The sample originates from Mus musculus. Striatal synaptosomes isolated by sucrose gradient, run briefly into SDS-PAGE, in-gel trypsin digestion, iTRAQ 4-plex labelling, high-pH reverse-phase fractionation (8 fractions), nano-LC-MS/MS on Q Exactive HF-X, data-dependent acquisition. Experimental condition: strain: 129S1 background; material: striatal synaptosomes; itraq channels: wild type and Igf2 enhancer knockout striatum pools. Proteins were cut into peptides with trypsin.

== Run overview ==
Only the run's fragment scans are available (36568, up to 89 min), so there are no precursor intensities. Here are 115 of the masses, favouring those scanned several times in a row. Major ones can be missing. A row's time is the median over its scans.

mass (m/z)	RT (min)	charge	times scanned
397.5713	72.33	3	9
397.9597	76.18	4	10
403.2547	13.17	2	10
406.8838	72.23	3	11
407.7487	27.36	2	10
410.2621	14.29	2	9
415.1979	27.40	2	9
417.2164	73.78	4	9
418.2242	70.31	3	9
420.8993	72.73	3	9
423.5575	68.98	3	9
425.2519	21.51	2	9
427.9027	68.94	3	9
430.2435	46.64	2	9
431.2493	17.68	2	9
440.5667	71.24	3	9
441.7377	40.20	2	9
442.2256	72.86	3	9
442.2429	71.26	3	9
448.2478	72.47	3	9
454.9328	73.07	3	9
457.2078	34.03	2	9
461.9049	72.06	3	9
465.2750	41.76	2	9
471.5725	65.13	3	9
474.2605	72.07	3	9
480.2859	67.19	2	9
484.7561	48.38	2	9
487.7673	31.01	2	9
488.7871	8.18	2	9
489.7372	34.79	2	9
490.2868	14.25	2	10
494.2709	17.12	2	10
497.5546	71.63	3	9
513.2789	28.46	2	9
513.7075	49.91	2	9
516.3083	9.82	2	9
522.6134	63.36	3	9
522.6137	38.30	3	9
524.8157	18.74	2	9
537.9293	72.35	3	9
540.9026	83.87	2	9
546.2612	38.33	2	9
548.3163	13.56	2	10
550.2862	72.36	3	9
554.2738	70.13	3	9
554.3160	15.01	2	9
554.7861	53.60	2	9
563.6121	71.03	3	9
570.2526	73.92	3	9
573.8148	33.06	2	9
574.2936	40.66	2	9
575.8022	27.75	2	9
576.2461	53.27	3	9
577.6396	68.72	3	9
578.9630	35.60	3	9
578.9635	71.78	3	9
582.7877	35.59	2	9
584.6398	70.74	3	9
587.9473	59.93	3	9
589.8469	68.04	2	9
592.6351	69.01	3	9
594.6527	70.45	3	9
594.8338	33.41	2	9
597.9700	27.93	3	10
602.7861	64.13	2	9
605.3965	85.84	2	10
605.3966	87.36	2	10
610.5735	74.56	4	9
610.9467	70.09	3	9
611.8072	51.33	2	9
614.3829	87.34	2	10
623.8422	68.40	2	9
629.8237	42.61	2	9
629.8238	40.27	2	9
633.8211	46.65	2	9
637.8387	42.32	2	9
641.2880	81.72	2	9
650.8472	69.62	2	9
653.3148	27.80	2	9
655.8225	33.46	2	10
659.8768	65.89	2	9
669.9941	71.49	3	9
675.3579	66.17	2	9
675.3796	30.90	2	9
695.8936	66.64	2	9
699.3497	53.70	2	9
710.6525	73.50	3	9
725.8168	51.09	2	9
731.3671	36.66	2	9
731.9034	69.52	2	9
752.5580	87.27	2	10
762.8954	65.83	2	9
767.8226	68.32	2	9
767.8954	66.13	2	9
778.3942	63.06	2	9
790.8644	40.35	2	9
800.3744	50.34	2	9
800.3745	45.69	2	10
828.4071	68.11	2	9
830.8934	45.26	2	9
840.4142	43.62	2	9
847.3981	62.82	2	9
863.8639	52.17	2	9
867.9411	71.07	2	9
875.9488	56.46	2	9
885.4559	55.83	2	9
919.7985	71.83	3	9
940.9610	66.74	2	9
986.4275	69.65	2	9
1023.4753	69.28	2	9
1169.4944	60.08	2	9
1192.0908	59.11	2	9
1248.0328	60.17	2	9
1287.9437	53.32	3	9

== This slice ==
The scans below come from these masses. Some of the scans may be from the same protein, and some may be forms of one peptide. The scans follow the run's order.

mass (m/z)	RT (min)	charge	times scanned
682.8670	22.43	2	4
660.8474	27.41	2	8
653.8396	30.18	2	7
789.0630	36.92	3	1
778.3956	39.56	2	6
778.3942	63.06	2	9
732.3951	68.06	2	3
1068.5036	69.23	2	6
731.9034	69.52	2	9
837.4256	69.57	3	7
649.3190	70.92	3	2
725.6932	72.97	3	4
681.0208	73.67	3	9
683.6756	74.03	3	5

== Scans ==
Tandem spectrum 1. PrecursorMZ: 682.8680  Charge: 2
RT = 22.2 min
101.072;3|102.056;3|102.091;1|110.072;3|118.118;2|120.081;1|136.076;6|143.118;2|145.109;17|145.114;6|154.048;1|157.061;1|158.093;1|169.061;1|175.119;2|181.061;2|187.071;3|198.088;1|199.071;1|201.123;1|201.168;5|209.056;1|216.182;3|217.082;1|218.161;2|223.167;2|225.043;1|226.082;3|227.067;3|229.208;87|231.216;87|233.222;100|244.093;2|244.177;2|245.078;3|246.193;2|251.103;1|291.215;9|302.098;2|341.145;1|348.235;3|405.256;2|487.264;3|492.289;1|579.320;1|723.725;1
Proposed sequence: [iTRAQ4plex]-VQDEGISSGGK[iTRAQ4plex]
Est. probability: 90%
Annotation:
145.109: intact tag
291.215: y1
216.182: a1
487.264: b3
102.056: Imm-E
348.235: y2
101.072: Imm-Q
405.256: y3
244.177: b1
579.320: y5
492.289: y4

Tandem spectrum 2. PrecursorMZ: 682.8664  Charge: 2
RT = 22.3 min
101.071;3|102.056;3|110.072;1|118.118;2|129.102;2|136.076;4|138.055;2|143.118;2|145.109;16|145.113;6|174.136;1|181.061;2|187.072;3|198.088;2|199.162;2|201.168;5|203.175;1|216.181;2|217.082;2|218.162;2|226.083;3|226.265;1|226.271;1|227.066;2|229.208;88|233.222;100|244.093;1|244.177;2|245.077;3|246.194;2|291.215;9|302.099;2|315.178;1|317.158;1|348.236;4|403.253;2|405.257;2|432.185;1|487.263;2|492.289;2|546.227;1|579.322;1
The same precursor as scan 1 and at about the same time. Recurring here: that scan's b1, b3, y1, y2, y3, y4 and y5.
Proposed sequence: [iTRAQ4plex]-VQDEGISSGGK[iTRAQ4plex]
Est. probability: 90%
Annotation:
145.109: intact tag
291.215: y1
348.236: y2
102.056: Imm-E
101.071: Imm-Q
405.257: y3
216.181: a1
492.289: y4
244.177: b1
487.263: b3
579.322: y5

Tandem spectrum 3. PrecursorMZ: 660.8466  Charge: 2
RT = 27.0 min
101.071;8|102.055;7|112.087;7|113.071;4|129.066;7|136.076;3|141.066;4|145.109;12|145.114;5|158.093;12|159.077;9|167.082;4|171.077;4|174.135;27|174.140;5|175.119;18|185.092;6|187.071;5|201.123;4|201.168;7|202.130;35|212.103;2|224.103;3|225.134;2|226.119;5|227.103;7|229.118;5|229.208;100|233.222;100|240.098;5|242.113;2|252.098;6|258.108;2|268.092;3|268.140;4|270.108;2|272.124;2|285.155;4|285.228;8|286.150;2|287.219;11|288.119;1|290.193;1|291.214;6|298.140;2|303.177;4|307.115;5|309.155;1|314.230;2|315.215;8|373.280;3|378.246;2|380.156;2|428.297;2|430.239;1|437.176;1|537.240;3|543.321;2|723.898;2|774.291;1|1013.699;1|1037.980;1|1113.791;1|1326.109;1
Proposed sequence: [iTRAQ4plex]-GIIDSTTGEQR
Est. probability: 70%
Annotation:
202.130: b1
174.135: a1
175.119: y1
145.109: intact tag
158.093: y1-NH3
287.219: a2
315.215: b2
101.071: Imm-Q
102.055: Imm-E
112.087: Imm-R-NH3
303.177: y2
543.321: b4
286.150: y2-NH3
270.108: internal-TGE-H2O
428.297: b3
288.119: internal-TGE

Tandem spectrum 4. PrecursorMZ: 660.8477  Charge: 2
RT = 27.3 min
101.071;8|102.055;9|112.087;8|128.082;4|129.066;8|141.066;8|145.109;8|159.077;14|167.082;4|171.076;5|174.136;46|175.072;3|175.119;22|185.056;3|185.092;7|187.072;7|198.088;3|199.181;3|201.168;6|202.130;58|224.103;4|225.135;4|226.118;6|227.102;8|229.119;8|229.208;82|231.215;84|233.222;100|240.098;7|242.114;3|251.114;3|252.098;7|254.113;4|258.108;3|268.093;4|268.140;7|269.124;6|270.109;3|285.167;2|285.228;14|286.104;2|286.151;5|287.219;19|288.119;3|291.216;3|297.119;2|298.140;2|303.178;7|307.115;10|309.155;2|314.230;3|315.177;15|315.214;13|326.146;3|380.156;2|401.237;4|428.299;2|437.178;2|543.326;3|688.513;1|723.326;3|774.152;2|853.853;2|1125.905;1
Proposed sequence: [iTRAQ4plex]-GIIDSTTGEQR
Est. probability: 70%
Annotation:
202.130: b1
174.136: a1
175.119: y1
287.219: a2
315.214: b2
102.055: Imm-E
101.071: Imm-Q
112.087: Imm-R-NH3
145.109: intact tag
303.178: y2
286.151: y2-NH3
288.119: internal-TGE
270.109: internal-TGE-H2O
543.326: b4
428.299: b3
285.167: y2-H2O

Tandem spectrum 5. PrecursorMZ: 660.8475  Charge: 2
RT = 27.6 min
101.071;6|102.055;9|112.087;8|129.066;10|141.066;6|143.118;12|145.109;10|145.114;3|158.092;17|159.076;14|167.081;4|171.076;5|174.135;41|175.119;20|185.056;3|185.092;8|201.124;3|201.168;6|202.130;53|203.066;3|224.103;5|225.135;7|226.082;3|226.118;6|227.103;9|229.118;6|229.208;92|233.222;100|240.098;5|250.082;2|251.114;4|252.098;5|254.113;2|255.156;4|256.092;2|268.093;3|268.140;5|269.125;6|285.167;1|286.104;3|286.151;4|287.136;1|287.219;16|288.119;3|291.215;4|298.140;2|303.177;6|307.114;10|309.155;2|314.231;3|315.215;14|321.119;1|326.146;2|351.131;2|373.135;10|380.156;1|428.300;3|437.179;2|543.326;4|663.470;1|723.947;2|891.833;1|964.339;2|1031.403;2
Proposed sequence: [iTRAQ4plex]-GIIDSTTGEQR
Est. probability: 75%
Annotation:
202.130: b1
174.135: a1
175.119: y1
158.092: y1-NH3
287.219: a2
315.215: b2
145.109: intact tag
102.055: Imm-E
112.087: Imm-R-NH3
303.177: y2
101.071: Imm-Q
543.326: b4
286.151: y2-NH3
428.300: b3
288.119: internal-TGE
285.167: y2-H2O
287.136: y5-NH3(2+)

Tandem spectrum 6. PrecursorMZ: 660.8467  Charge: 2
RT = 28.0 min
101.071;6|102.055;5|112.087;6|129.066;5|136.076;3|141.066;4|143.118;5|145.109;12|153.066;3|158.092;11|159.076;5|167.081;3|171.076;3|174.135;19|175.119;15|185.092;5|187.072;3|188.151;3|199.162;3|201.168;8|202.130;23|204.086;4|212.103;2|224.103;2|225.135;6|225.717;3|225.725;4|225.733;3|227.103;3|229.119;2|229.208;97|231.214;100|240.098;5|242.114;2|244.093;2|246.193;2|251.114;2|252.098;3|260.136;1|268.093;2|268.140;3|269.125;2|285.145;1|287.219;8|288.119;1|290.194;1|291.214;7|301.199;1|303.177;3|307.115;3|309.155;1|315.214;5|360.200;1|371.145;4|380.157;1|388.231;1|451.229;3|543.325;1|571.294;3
Proposed sequence: [iTRAQ4plex]-GIIDSTTGEQR
Est. probability: 55%
Annotation:
202.130: b1
174.135: a1
175.119: y1
145.109: intact tag
158.092: y1-NH3
287.219: a2
101.071: Imm-Q
112.087: Imm-R-NH3
102.055: Imm-E
315.214: b2
303.177: y2
543.325: b4

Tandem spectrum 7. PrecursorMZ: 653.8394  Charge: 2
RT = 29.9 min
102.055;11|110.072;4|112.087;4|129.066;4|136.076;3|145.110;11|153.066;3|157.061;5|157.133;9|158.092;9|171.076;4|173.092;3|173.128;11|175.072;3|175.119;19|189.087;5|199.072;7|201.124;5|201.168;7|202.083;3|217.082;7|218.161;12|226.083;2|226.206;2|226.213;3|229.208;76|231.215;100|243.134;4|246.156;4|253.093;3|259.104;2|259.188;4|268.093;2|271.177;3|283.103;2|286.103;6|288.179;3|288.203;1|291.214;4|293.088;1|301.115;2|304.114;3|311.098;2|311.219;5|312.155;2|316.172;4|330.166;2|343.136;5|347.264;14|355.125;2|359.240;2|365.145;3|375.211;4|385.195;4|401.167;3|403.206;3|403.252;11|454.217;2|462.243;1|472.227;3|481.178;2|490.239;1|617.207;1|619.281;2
Proposed sequence: [iTRAQ4plex]-GNSSESIEAIR
Est. probability: 90%
Annotation:
175.119: y1
102.055: Imm-E
145.110: intact tag
158.092: y1-NH3
316.172: b2
112.087: Imm-R-NH3
375.211: a3
385.195: b3-H2O
288.179: a2
403.206: b3
472.227: b4-H2O
271.177: y2-NH3
359.240: y3
619.281: b5
462.243: a4
288.203: y2
490.239: b4

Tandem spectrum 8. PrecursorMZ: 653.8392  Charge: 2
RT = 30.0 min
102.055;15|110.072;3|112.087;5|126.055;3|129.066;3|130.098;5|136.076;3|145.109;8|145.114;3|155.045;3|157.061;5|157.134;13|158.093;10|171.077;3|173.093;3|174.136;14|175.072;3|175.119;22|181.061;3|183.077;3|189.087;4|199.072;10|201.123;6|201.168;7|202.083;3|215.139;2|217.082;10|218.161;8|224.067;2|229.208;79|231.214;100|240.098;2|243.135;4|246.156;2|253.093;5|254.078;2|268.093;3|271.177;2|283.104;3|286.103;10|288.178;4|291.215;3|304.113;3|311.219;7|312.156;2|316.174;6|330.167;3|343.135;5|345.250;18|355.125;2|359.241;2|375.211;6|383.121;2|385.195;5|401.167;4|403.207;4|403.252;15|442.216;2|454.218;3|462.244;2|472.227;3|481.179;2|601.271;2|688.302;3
The same precursor as scan 7 and at about the same time. Recurring here: scan 7's b2, b3, y1 and y3.
Proposed sequence: [iTRAQ4plex]-GNSSESIEAIR
Est. probability: 90%
Annotation:
175.119: y1
102.055: Imm-E
174.136: a1
158.093: y1-NH3
145.109: intact tag
375.211: a3
316.174: b2
385.195: b3-H2O
112.087: Imm-R-NH3
403.207: b3
288.178: a2
688.302: b6-H2O
472.227: b4-H2O
271.177: y2-NH3
601.271: b5-H2O
359.241: y3

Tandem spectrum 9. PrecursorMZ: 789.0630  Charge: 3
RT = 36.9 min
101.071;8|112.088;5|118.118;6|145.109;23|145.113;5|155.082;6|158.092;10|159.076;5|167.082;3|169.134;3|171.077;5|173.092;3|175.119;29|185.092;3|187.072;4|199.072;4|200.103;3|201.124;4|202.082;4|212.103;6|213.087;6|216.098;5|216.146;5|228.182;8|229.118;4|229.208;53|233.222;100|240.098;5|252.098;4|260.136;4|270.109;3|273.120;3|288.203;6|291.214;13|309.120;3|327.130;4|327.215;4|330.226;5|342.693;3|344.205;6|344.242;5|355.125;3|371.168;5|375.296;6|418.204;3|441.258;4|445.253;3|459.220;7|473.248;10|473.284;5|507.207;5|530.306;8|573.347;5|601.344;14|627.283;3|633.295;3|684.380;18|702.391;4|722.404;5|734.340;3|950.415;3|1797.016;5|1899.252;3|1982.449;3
Proposed sequence: [iTRAQ4plex]-KAEGATLSNATGAVESTSQAGDR
Est. probability: 85%
Annotation:
175.119: y1
145.109: intact tag
684.380: b6-H2O
601.344: b5
158.092: y1-NH3
101.071: Imm-Q
530.306: b4
573.347: a5
473.284: b3
112.088: Imm-R-NH3
344.242: b2
702.391: b6
327.215: b2-NH3
273.120: y2-NH3
950.415: y9
342.693: b6-H2O(2+)
418.204: y4
734.340: y7
633.295: y6

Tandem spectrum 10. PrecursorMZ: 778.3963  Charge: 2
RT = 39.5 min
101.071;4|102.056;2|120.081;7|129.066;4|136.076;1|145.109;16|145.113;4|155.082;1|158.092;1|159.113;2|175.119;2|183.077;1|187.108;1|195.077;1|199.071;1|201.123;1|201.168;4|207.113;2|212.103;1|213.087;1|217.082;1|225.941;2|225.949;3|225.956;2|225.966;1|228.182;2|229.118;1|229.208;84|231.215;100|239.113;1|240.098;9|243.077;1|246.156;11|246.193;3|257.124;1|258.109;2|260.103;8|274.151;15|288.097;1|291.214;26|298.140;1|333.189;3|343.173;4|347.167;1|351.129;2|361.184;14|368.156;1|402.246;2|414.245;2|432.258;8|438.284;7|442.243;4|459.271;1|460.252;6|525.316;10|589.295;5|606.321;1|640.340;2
Proposed sequence: [iTRAQ4plex]-ESVEQQADSFK[iTRAQ4plex]
Est. probability: 99%
Annotation:
291.214: y1
145.109: intact tag
274.151: b1
361.184: b2
246.156: a1
525.316: y3
432.258: a3
438.284: y2
120.081: Imm-F
460.252: b3
589.295: b4
101.071: Imm-Q
442.243: b3-H2O
343.173: b2-H2O
333.189: a2
102.056: Imm-E
640.340: y4

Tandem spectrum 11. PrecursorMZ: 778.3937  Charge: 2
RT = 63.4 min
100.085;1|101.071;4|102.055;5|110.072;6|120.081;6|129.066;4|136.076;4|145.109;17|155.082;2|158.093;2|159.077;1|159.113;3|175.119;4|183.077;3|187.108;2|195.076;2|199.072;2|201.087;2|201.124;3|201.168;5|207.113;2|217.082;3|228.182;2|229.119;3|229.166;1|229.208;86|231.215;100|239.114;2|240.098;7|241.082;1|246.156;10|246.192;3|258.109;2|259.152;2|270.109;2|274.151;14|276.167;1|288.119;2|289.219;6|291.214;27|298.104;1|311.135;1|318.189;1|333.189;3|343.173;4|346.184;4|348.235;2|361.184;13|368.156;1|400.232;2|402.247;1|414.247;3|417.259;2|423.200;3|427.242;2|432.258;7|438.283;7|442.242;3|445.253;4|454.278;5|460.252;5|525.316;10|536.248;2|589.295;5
Same precursor as scan 10, but 24 min later. Recurring here: that scan's b1, b2, b3, b4, y1, y2 and y3.
Proposed sequence: [iTRAQ4plex]-ESVEQQADSFK[iTRAQ4plex]
Est. probability: 99%
Annotation:
291.214: y1
145.109: intact tag
274.151: b1
361.184: b2
246.156: a1
525.316: y3
438.283: y2
432.258: a3
120.081: Imm-F
460.252: b3
589.295: b4
102.055: Imm-E
101.071: Imm-Q
343.173: b2-H2O
333.189: a2
442.242: b3-H2O

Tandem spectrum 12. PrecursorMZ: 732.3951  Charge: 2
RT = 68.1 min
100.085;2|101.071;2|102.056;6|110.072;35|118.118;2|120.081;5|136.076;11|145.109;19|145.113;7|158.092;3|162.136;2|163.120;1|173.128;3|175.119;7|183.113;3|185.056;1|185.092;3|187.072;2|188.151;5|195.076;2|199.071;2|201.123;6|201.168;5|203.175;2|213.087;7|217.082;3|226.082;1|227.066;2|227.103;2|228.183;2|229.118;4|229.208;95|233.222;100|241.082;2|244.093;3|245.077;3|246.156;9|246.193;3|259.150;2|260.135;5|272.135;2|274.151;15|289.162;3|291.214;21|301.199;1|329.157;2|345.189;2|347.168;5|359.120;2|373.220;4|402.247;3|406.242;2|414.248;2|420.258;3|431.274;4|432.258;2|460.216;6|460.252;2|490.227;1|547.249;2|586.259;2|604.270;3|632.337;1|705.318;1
Proposed sequence: [iTRAQ4plex]-N[Deamidated]SLLNEDLEK[iTRAQ4plex]
Est. probability: 35%
Not ruled out: [iTRAQ4plex]-ESEEQK[iTRAQ4plex]RNR 15%
More than one sequence is compatible with the scan.
Annotation (best match):
291.214: y1
145.109: intact tag
102.056: Imm-E
260.135: b1
347.168: b2
402.247: y2-H2O
420.258: y2
432.258: a3
329.157: b2-H2O
460.252: b3

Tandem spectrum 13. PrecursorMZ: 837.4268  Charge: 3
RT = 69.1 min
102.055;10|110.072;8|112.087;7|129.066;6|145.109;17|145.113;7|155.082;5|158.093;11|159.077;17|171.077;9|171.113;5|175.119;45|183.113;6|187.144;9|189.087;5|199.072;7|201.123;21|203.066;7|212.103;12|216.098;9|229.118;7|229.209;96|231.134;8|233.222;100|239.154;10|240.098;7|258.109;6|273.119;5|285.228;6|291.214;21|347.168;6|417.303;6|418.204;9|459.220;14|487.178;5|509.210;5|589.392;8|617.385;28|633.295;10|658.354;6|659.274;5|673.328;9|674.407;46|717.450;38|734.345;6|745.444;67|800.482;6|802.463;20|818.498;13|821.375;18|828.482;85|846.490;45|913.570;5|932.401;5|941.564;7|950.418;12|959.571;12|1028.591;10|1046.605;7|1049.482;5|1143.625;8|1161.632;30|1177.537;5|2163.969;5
Against scan 9, this peptide measures about 145.09 Da heavier. Shared peaks include scan 9's y1, y4, y6, y7 and y9.
Proposed sequence: [iTRAQ4plex]-K[iTRAQ4plex]AEGATLSN[Deamidated]ATGAVESTSQAGDR
Est. probability: 80%
Not ruled out: [iTRAQ4plex]-K[iTRAQ4plex]AEGATLSNATGAVESTSQAGDR via the M+1 peak 5%
Either deamidation, or the instrument picked a heavier isotope.
Annotation (best match):
828.482: b6-H2O
745.444: b5
674.407: b4
846.490: b6
175.119: y1
717.450: a5
1161.632: b9
617.385: b3
201.123: internal-LS
821.375: y8
159.077: internal-TG
145.109: intact tag
818.498: a6
950.418: y9
959.571: b7
158.093: y1-NH3
102.055: Imm-E
633.295: y6
1028.591: b8-H2O
216.098: internal-SQ
418.204: y4
171.077: internal-ST-H2O
589.392: a3
1143.625: b9-H2O
229.118: internal-VE
941.564: b7-H2O
203.066: internal-SN[Deamidated]
1046.605: b8
112.087: Imm-R-NH3
240.098: internal-AEG-H2O
658.354: b11-H2O(2+)
347.168: y3
183.113: internal-LS-H2O
734.345: y7
258.109: internal-AEG
129.066: internal-GA
417.303: b1
189.087: internal-ST
1177.537: y12
273.119: y2-NH3
171.113: internal-AV
932.401: y9-H2O
1049.482: y10

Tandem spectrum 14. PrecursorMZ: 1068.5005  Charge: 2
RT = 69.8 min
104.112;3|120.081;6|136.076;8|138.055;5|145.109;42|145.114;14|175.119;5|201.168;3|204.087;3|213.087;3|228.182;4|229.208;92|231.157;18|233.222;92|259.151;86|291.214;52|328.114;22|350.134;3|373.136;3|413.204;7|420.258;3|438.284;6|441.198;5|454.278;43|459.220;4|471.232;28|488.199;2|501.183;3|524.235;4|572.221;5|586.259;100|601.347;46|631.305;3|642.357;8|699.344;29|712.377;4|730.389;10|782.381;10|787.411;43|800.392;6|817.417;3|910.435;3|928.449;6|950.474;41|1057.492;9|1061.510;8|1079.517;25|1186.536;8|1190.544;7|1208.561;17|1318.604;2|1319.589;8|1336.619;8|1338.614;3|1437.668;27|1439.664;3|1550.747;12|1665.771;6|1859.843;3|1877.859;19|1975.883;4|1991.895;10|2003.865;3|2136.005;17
Proposed sequence: [iTRAQ4plex]-NPDDITQEEYGEFYK[iTRAQ4plex]
Est. probability: 99%
Annotation:
586.259: b4
259.151: b1
291.214: y1
601.347: y3
454.278: y2
787.411: y5
145.109: intact tag
950.474: y6
699.344: b5
471.232: b3
1437.668: y10
1079.517: y7
328.114: internal-PDD
1877.859: y14
231.157: a1
1208.561: y8
2136.005: p
1550.747: y11
730.389: y4
782.381: b6-H2O
1057.492: b8
1319.589: y9-NH3
136.076: Imm-Y
1336.619: y9
1061.510: y7-H2O
1186.536: b9
1190.544: y8-H2O
928.449: b7
800.392: b6
120.081: Imm-F
1665.771: y12
441.198: internal-PDDI
712.377: y4-H2O
213.087: internal-PD
350.134: internal-EYG
910.435: b7-H2O
1859.843: y14-H2O
1318.604: y9-H2O
488.199: internal-TQEE

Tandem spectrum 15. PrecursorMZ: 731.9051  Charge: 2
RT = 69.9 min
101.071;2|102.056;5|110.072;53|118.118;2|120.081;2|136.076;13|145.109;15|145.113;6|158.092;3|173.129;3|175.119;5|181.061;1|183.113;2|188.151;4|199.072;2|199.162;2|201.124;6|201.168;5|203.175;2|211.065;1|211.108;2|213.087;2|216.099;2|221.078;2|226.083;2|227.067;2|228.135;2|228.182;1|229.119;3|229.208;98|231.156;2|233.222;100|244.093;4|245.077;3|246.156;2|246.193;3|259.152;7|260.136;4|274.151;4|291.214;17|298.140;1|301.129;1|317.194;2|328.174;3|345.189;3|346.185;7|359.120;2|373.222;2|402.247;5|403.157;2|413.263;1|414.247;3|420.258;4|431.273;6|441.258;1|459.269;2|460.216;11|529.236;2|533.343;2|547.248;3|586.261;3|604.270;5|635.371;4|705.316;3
Proposed sequence: [iTRAQ4plex]-NSLLNEDLEK[iTRAQ4plex]
Est. probability: 90%
Annotation:
291.214: y1
145.109: intact tag
259.152: b1
346.185: b2
431.273: a3
102.056: Imm-E
402.247: y2-H2O
420.258: y2
328.174: b2-H2O
533.343: y3
231.156: a1
459.269: b3
441.258: b3-H2O

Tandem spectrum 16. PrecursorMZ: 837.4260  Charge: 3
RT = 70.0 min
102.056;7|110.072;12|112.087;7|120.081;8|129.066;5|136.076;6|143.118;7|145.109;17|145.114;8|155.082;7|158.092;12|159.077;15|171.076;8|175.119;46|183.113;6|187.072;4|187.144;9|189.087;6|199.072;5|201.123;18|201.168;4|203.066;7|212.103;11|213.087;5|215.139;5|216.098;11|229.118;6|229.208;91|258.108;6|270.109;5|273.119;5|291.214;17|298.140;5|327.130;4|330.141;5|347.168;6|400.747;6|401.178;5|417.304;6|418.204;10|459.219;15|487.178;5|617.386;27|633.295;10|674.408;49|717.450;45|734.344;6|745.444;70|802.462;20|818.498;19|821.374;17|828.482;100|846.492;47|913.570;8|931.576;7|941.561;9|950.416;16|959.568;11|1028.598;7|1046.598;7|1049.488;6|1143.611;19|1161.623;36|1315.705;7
Compared with scan 9, this peptide measures about 145.09 Da heavier. Shared peaks include scan 9's y1, y4, y6, y7 and y9.
Proposed sequence: [iTRAQ4plex]-K[iTRAQ4plex]AEGATLSN[Deamidated]ATGAVESTSQAGDR
Est. probability: 80%
Not ruled out: [iTRAQ4plex]-K[iTRAQ4plex]AEGATLSNATGAVESTSQAGDR via the M+1 peak 10%
Either deamidation, or the instrument picked a heavier isotope.
Annotation (best match):
828.482: b6-H2O
745.444: b5
674.408: b4
846.492: b6
175.119: y1
717.450: a5
617.386: b3
818.498: a6
201.123: internal-LS
821.374: y8
145.109: intact tag
950.416: y9
159.077: internal-TG
158.092: y1-NH3
216.098: internal-SQ
959.568: b7
418.204: y4
633.295: y6
941.561: b7-H2O
187.144: internal-TL-CO
171.076: internal-ST-H2O
102.056: Imm-E
203.066: internal-SN[Deamidated]
112.087: Imm-R-NH3
1315.705: b11-H2O
1028.598: b8-H2O
931.576: a7
229.118: internal-VE
1049.488: y10
183.113: internal-LS-H2O
258.108: internal-AEG
347.168: y3
734.344: y7
417.304: b1
189.087: internal-ST
215.139: internal-TL
330.141: y3-NH3
273.119: y2-NH3
129.066: internal-GA
401.178: y4-NH3
187.072: internal-EG

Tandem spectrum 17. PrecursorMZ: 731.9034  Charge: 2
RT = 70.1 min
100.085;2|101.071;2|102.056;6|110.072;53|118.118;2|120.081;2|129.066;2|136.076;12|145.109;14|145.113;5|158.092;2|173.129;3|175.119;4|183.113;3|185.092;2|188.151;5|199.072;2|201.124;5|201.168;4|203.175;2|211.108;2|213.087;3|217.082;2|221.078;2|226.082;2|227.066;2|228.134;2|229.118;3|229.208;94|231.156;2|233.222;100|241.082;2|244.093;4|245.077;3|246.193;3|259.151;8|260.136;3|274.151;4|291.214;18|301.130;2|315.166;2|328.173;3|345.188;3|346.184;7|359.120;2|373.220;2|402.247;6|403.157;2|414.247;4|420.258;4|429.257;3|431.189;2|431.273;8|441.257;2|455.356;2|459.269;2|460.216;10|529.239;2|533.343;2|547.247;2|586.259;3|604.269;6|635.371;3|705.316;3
Same precursor as scan 15 and at about the same time. The peaks in common include that scan's b1, b2, b3, y1, y2 and y3.
Proposed sequence: [iTRAQ4plex]-NSLLNEDLEK[iTRAQ4plex]
Est. probability: 90%
Annotation:
291.214: y1
145.109: intact tag
259.151: b1
431.273: a3
346.184: b2
102.056: Imm-E
402.247: y2-H2O
420.258: y2
328.173: b2-H2O
533.343: y3
459.269: b3
231.156: a1
441.257: b3-H2O

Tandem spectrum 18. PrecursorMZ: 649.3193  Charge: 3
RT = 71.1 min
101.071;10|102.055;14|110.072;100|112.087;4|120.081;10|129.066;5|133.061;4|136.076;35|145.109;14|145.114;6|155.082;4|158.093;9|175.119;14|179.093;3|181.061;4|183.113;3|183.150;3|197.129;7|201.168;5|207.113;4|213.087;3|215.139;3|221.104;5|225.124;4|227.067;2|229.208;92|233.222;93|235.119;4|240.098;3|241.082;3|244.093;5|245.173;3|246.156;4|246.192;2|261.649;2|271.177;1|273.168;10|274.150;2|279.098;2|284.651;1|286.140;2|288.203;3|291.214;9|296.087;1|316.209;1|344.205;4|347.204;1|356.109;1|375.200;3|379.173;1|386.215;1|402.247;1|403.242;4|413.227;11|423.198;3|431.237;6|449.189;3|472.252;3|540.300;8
Proposed sequence: [iTRAQ4plex]-QASHAQLGDAYDQEIR
Est. probability: 90%
Annotation:
110.072: Imm-H
136.076: Imm-Y
102.055: Imm-E
175.119: y1
145.109: intact tag
413.227: b3-H2O
273.168: b1
101.071: Imm-Q
158.093: y1-NH3
431.237: b3
244.093: internal-GDA
403.242: a3
112.087: Imm-R-NH3
344.205: b2
288.203: y2
245.173: a1
286.140: internal-LGD
316.209: a2
271.177: y2-NH3
284.651: b4(2+)

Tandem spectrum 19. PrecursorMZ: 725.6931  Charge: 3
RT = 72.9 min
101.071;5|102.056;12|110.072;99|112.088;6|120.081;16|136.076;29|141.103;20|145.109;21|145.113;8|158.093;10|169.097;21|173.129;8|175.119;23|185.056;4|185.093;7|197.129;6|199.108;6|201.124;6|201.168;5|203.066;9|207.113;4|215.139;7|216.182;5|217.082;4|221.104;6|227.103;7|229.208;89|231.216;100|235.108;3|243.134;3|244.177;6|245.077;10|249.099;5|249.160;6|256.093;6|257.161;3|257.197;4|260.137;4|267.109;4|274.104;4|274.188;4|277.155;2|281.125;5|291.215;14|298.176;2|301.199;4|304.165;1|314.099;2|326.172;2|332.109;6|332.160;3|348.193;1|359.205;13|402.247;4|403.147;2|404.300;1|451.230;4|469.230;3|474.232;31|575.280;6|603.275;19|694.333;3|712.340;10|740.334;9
Proposed sequence: [iTRAQ4plex]-VN[Deamidated]DEHPAYLASDEITTVR
Est. probability: 65%
Annotation:
110.072: Imm-H
474.232: b3
136.076: Imm-Y
175.119: y1
145.109: intact tag
603.275: b4
359.205: b2
102.056: Imm-E
712.340: a5
158.093: y1-NH3
740.334: b5
244.177: b1
112.088: Imm-R-NH3
575.280: a4
332.109: internal-SDE
256.093: internal-ASD-H2O
216.182: a1
274.188: y2
274.104: internal-ASD
257.161: y2-NH3
332.160: internal-PAY
403.147: internal-ASDE
314.099: internal-SDE-H2O
348.193: internal-AYL

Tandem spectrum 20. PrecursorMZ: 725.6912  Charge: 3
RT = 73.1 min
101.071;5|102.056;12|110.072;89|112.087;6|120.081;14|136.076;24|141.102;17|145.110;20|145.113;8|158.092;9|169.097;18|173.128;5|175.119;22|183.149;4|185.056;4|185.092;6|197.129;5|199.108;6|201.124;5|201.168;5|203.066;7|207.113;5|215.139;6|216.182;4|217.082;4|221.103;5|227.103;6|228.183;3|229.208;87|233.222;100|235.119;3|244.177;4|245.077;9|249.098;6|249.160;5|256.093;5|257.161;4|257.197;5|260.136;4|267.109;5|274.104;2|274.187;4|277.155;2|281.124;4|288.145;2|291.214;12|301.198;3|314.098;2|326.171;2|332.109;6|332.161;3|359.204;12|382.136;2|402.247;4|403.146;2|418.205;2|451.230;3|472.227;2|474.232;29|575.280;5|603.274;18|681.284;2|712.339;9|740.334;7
Proposed sequence: [iTRAQ4plex]-VN[Deamidated]DEHPAYLASDEITTVR
Est. probability: 50%
Annotation:
110.072: Imm-H
474.232: b3
136.076: Imm-Y
175.119: y1
145.110: intact tag
603.274: b4
102.056: Imm-E
359.204: b2
712.339: a5
158.092: y1-NH3
740.334: b5
112.087: Imm-R-NH3
332.109: internal-SDE
256.093: internal-ASD-H2O
575.280: a4
257.161: y2-NH3
244.177: b1
216.182: a1
274.187: y2
332.161: internal-PAY
274.104: internal-ASD
403.146: internal-ASDE
314.098: internal-SDE-H2O
382.136: internal-DEH

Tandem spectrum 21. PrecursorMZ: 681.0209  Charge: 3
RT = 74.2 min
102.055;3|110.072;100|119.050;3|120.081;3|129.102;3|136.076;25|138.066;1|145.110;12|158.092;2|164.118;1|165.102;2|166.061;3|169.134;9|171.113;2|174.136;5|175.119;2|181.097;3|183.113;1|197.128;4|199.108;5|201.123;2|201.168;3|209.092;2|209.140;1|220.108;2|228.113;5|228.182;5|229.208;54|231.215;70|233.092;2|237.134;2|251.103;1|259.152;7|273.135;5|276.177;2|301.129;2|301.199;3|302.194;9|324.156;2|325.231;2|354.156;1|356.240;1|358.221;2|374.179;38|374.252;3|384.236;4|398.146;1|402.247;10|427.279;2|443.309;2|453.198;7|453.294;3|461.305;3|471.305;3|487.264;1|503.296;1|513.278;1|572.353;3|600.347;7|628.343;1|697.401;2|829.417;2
Proposed sequence: [iTRAQ4plex]-GGDPTK[iTRAQ4plex]EPEPVVHYDI
Est. probability: 60%
Annotation:
110.072: Imm-H
374.179: b3
136.076: Imm-Y
145.110: intact tag
453.198: internal-EPEP
600.347: internal-PTK[iTRAQ4plex]E
259.152: b2
174.136: a1
102.055: Imm-E
471.305: internal-PTK[iTRAQ4plex]
453.294: internal-PTK[iTRAQ4plex]-H2O
324.156: internal-PEP
697.401: internal-PTK[iTRAQ4plex]EP
503.296: internal-TK[iTRAQ4plex]E
628.343: internal-K[iTRAQ4plex]EPE
487.264: b7(2+)

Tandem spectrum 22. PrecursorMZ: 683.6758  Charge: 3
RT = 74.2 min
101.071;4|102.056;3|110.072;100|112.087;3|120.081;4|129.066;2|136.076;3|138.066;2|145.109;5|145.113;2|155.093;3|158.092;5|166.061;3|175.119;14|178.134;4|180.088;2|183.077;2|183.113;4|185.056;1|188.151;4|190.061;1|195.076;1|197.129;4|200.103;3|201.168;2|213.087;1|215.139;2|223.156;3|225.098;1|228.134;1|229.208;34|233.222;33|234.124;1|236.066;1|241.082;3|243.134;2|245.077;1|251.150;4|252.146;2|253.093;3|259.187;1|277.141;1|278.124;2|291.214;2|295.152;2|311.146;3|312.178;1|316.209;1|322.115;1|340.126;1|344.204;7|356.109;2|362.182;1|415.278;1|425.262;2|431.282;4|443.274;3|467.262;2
Proposed sequence: [iTRAQ4plex]-AQVQLDSDHLEEDIHR
Est. probability: 90%
Annotation:
110.072: Imm-H
175.119: y1
344.204: b2
158.092: y1-NH3
145.109: intact tag
101.071: Imm-Q
251.150: internal-HL
188.151: a1
223.156: internal-HL-CO
443.274: b3
112.087: Imm-R-NH3
102.056: Imm-E
253.093: internal-DH
295.152: y2-NH3
215.139: internal-LE-CO
425.262: y3
243.134: internal-LE
225.098: internal-DH-CO
415.278: a3
228.134: internal-QV
316.209: a2
322.115: internal-SDH-H2O
245.077: internal-ED
340.126: internal-SDH
312.178: y2

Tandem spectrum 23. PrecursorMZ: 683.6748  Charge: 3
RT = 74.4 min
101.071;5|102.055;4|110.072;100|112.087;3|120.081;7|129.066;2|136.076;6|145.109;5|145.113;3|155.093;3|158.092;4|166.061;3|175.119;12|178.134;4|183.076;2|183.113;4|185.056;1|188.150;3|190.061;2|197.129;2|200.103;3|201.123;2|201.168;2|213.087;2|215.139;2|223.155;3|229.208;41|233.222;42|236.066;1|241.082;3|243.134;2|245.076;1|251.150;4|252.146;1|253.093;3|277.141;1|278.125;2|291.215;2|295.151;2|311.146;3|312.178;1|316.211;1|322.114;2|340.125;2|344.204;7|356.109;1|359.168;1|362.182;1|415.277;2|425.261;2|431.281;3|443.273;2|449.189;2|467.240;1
The same precursor as scan 22 and at about the same time. Recurring here: scan 22's b2, b3, y1, y2 and y3.
Proposed sequence: [iTRAQ4plex]-AQVQLDSDHLEEDIHR
Est. probability: 90%
Annotation:
110.072: Imm-H
175.119: y1
344.204: b2
145.109: intact tag
101.071: Imm-Q
158.092: y1-NH3
251.150: internal-HL
102.055: Imm-E
112.087: Imm-R-NH3
223.155: internal-HL-CO
188.150: a1
253.093: internal-DH
443.273: b3
215.139: internal-LE-CO
243.134: internal-LE
322.114: internal-SDH-H2O
295.151: y2-NH3
425.261: y3
415.277: a3
340.125: internal-SDH
316.211: a2
245.076: internal-ED
312.178: y2

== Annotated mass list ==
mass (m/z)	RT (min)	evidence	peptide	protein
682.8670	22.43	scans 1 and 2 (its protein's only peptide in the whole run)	[iTRAQ4plex]-VQDEGISSGGK[iTRAQ4plex]	Rtn3 (rests on one peptide)
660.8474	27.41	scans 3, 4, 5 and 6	[iTRAQ4plex]-GIIDSTTGEQR (uncertain)	Atp2b3, if the peptide is right
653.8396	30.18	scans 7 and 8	[iTRAQ4plex]-GNSSESIEAIR	Opa1
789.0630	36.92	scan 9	[iTRAQ4plex]-KAEGATLSNATGAVESTSQAGDR	Pacsin1
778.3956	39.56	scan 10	[iTRAQ4plex]-ESVEQQADSFK[iTRAQ4plex]	Opa1
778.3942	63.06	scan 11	[iTRAQ4plex]-ESVEQQADSFK[iTRAQ4plex]	Opa1
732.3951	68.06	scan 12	[iTRAQ4plex]-N[Deamidated]SLLNEDLEK[iTRAQ4plex] (only a guess)	Pacsin1, if the peptide is right
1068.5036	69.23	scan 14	[iTRAQ4plex]-NPDDITQEEYGEFYK[iTRAQ4plex]	Hsp90ab1
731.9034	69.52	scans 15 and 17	[iTRAQ4plex]-NSLLNEDLEK[iTRAQ4plex]	Pacsin1
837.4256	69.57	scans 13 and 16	[iTRAQ4plex]-K[iTRAQ4plex]AEGATLSN[Deamidated]ATGAVESTSQAGDR (uncertain)	Pacsin1
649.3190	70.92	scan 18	[iTRAQ4plex]-QASHAQLGDAYDQEIR	Nefm
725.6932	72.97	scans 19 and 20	[iTRAQ4plex]-VN[Deamidated]DEHPAYLASDEITTVR (uncertain)	Opa1, if the peptide is right
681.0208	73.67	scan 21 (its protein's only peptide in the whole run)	[iTRAQ4plex]-GGDPTK[iTRAQ4plex]EPEPVVHYDI (uncertain)	Ndufb8, if the peptide is right (rests on one peptide)
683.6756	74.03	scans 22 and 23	[iTRAQ4plex]-AQVQLDSDHLEEDIHR	Nefm

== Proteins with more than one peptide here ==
- Scans 7, 8, 10 and 11: 2 peptides of Dynamin-like GTPase OPA1, mitochondrial (Opa1, P58281). These scans cover residues 506-516 and 558-568 of its 960 residues. Scans 19 and 20 may belong here too.
- Scans 9, 13, 15, 16 and 17: 2 peptides of Protein kinase C and casein kinase substrate in neurons protein 1 (Pacsin1, Q61644). These scans cover residues 100-109 and 319-341 of its 441 residues. Scan 12 may belong here too.
- Scans 18, 22 and 23: 2 peptides of Neurofilament medium polypeptide (Nefm, P08553). These scans cover residues 138-153 and 167-182 of its 848 residues.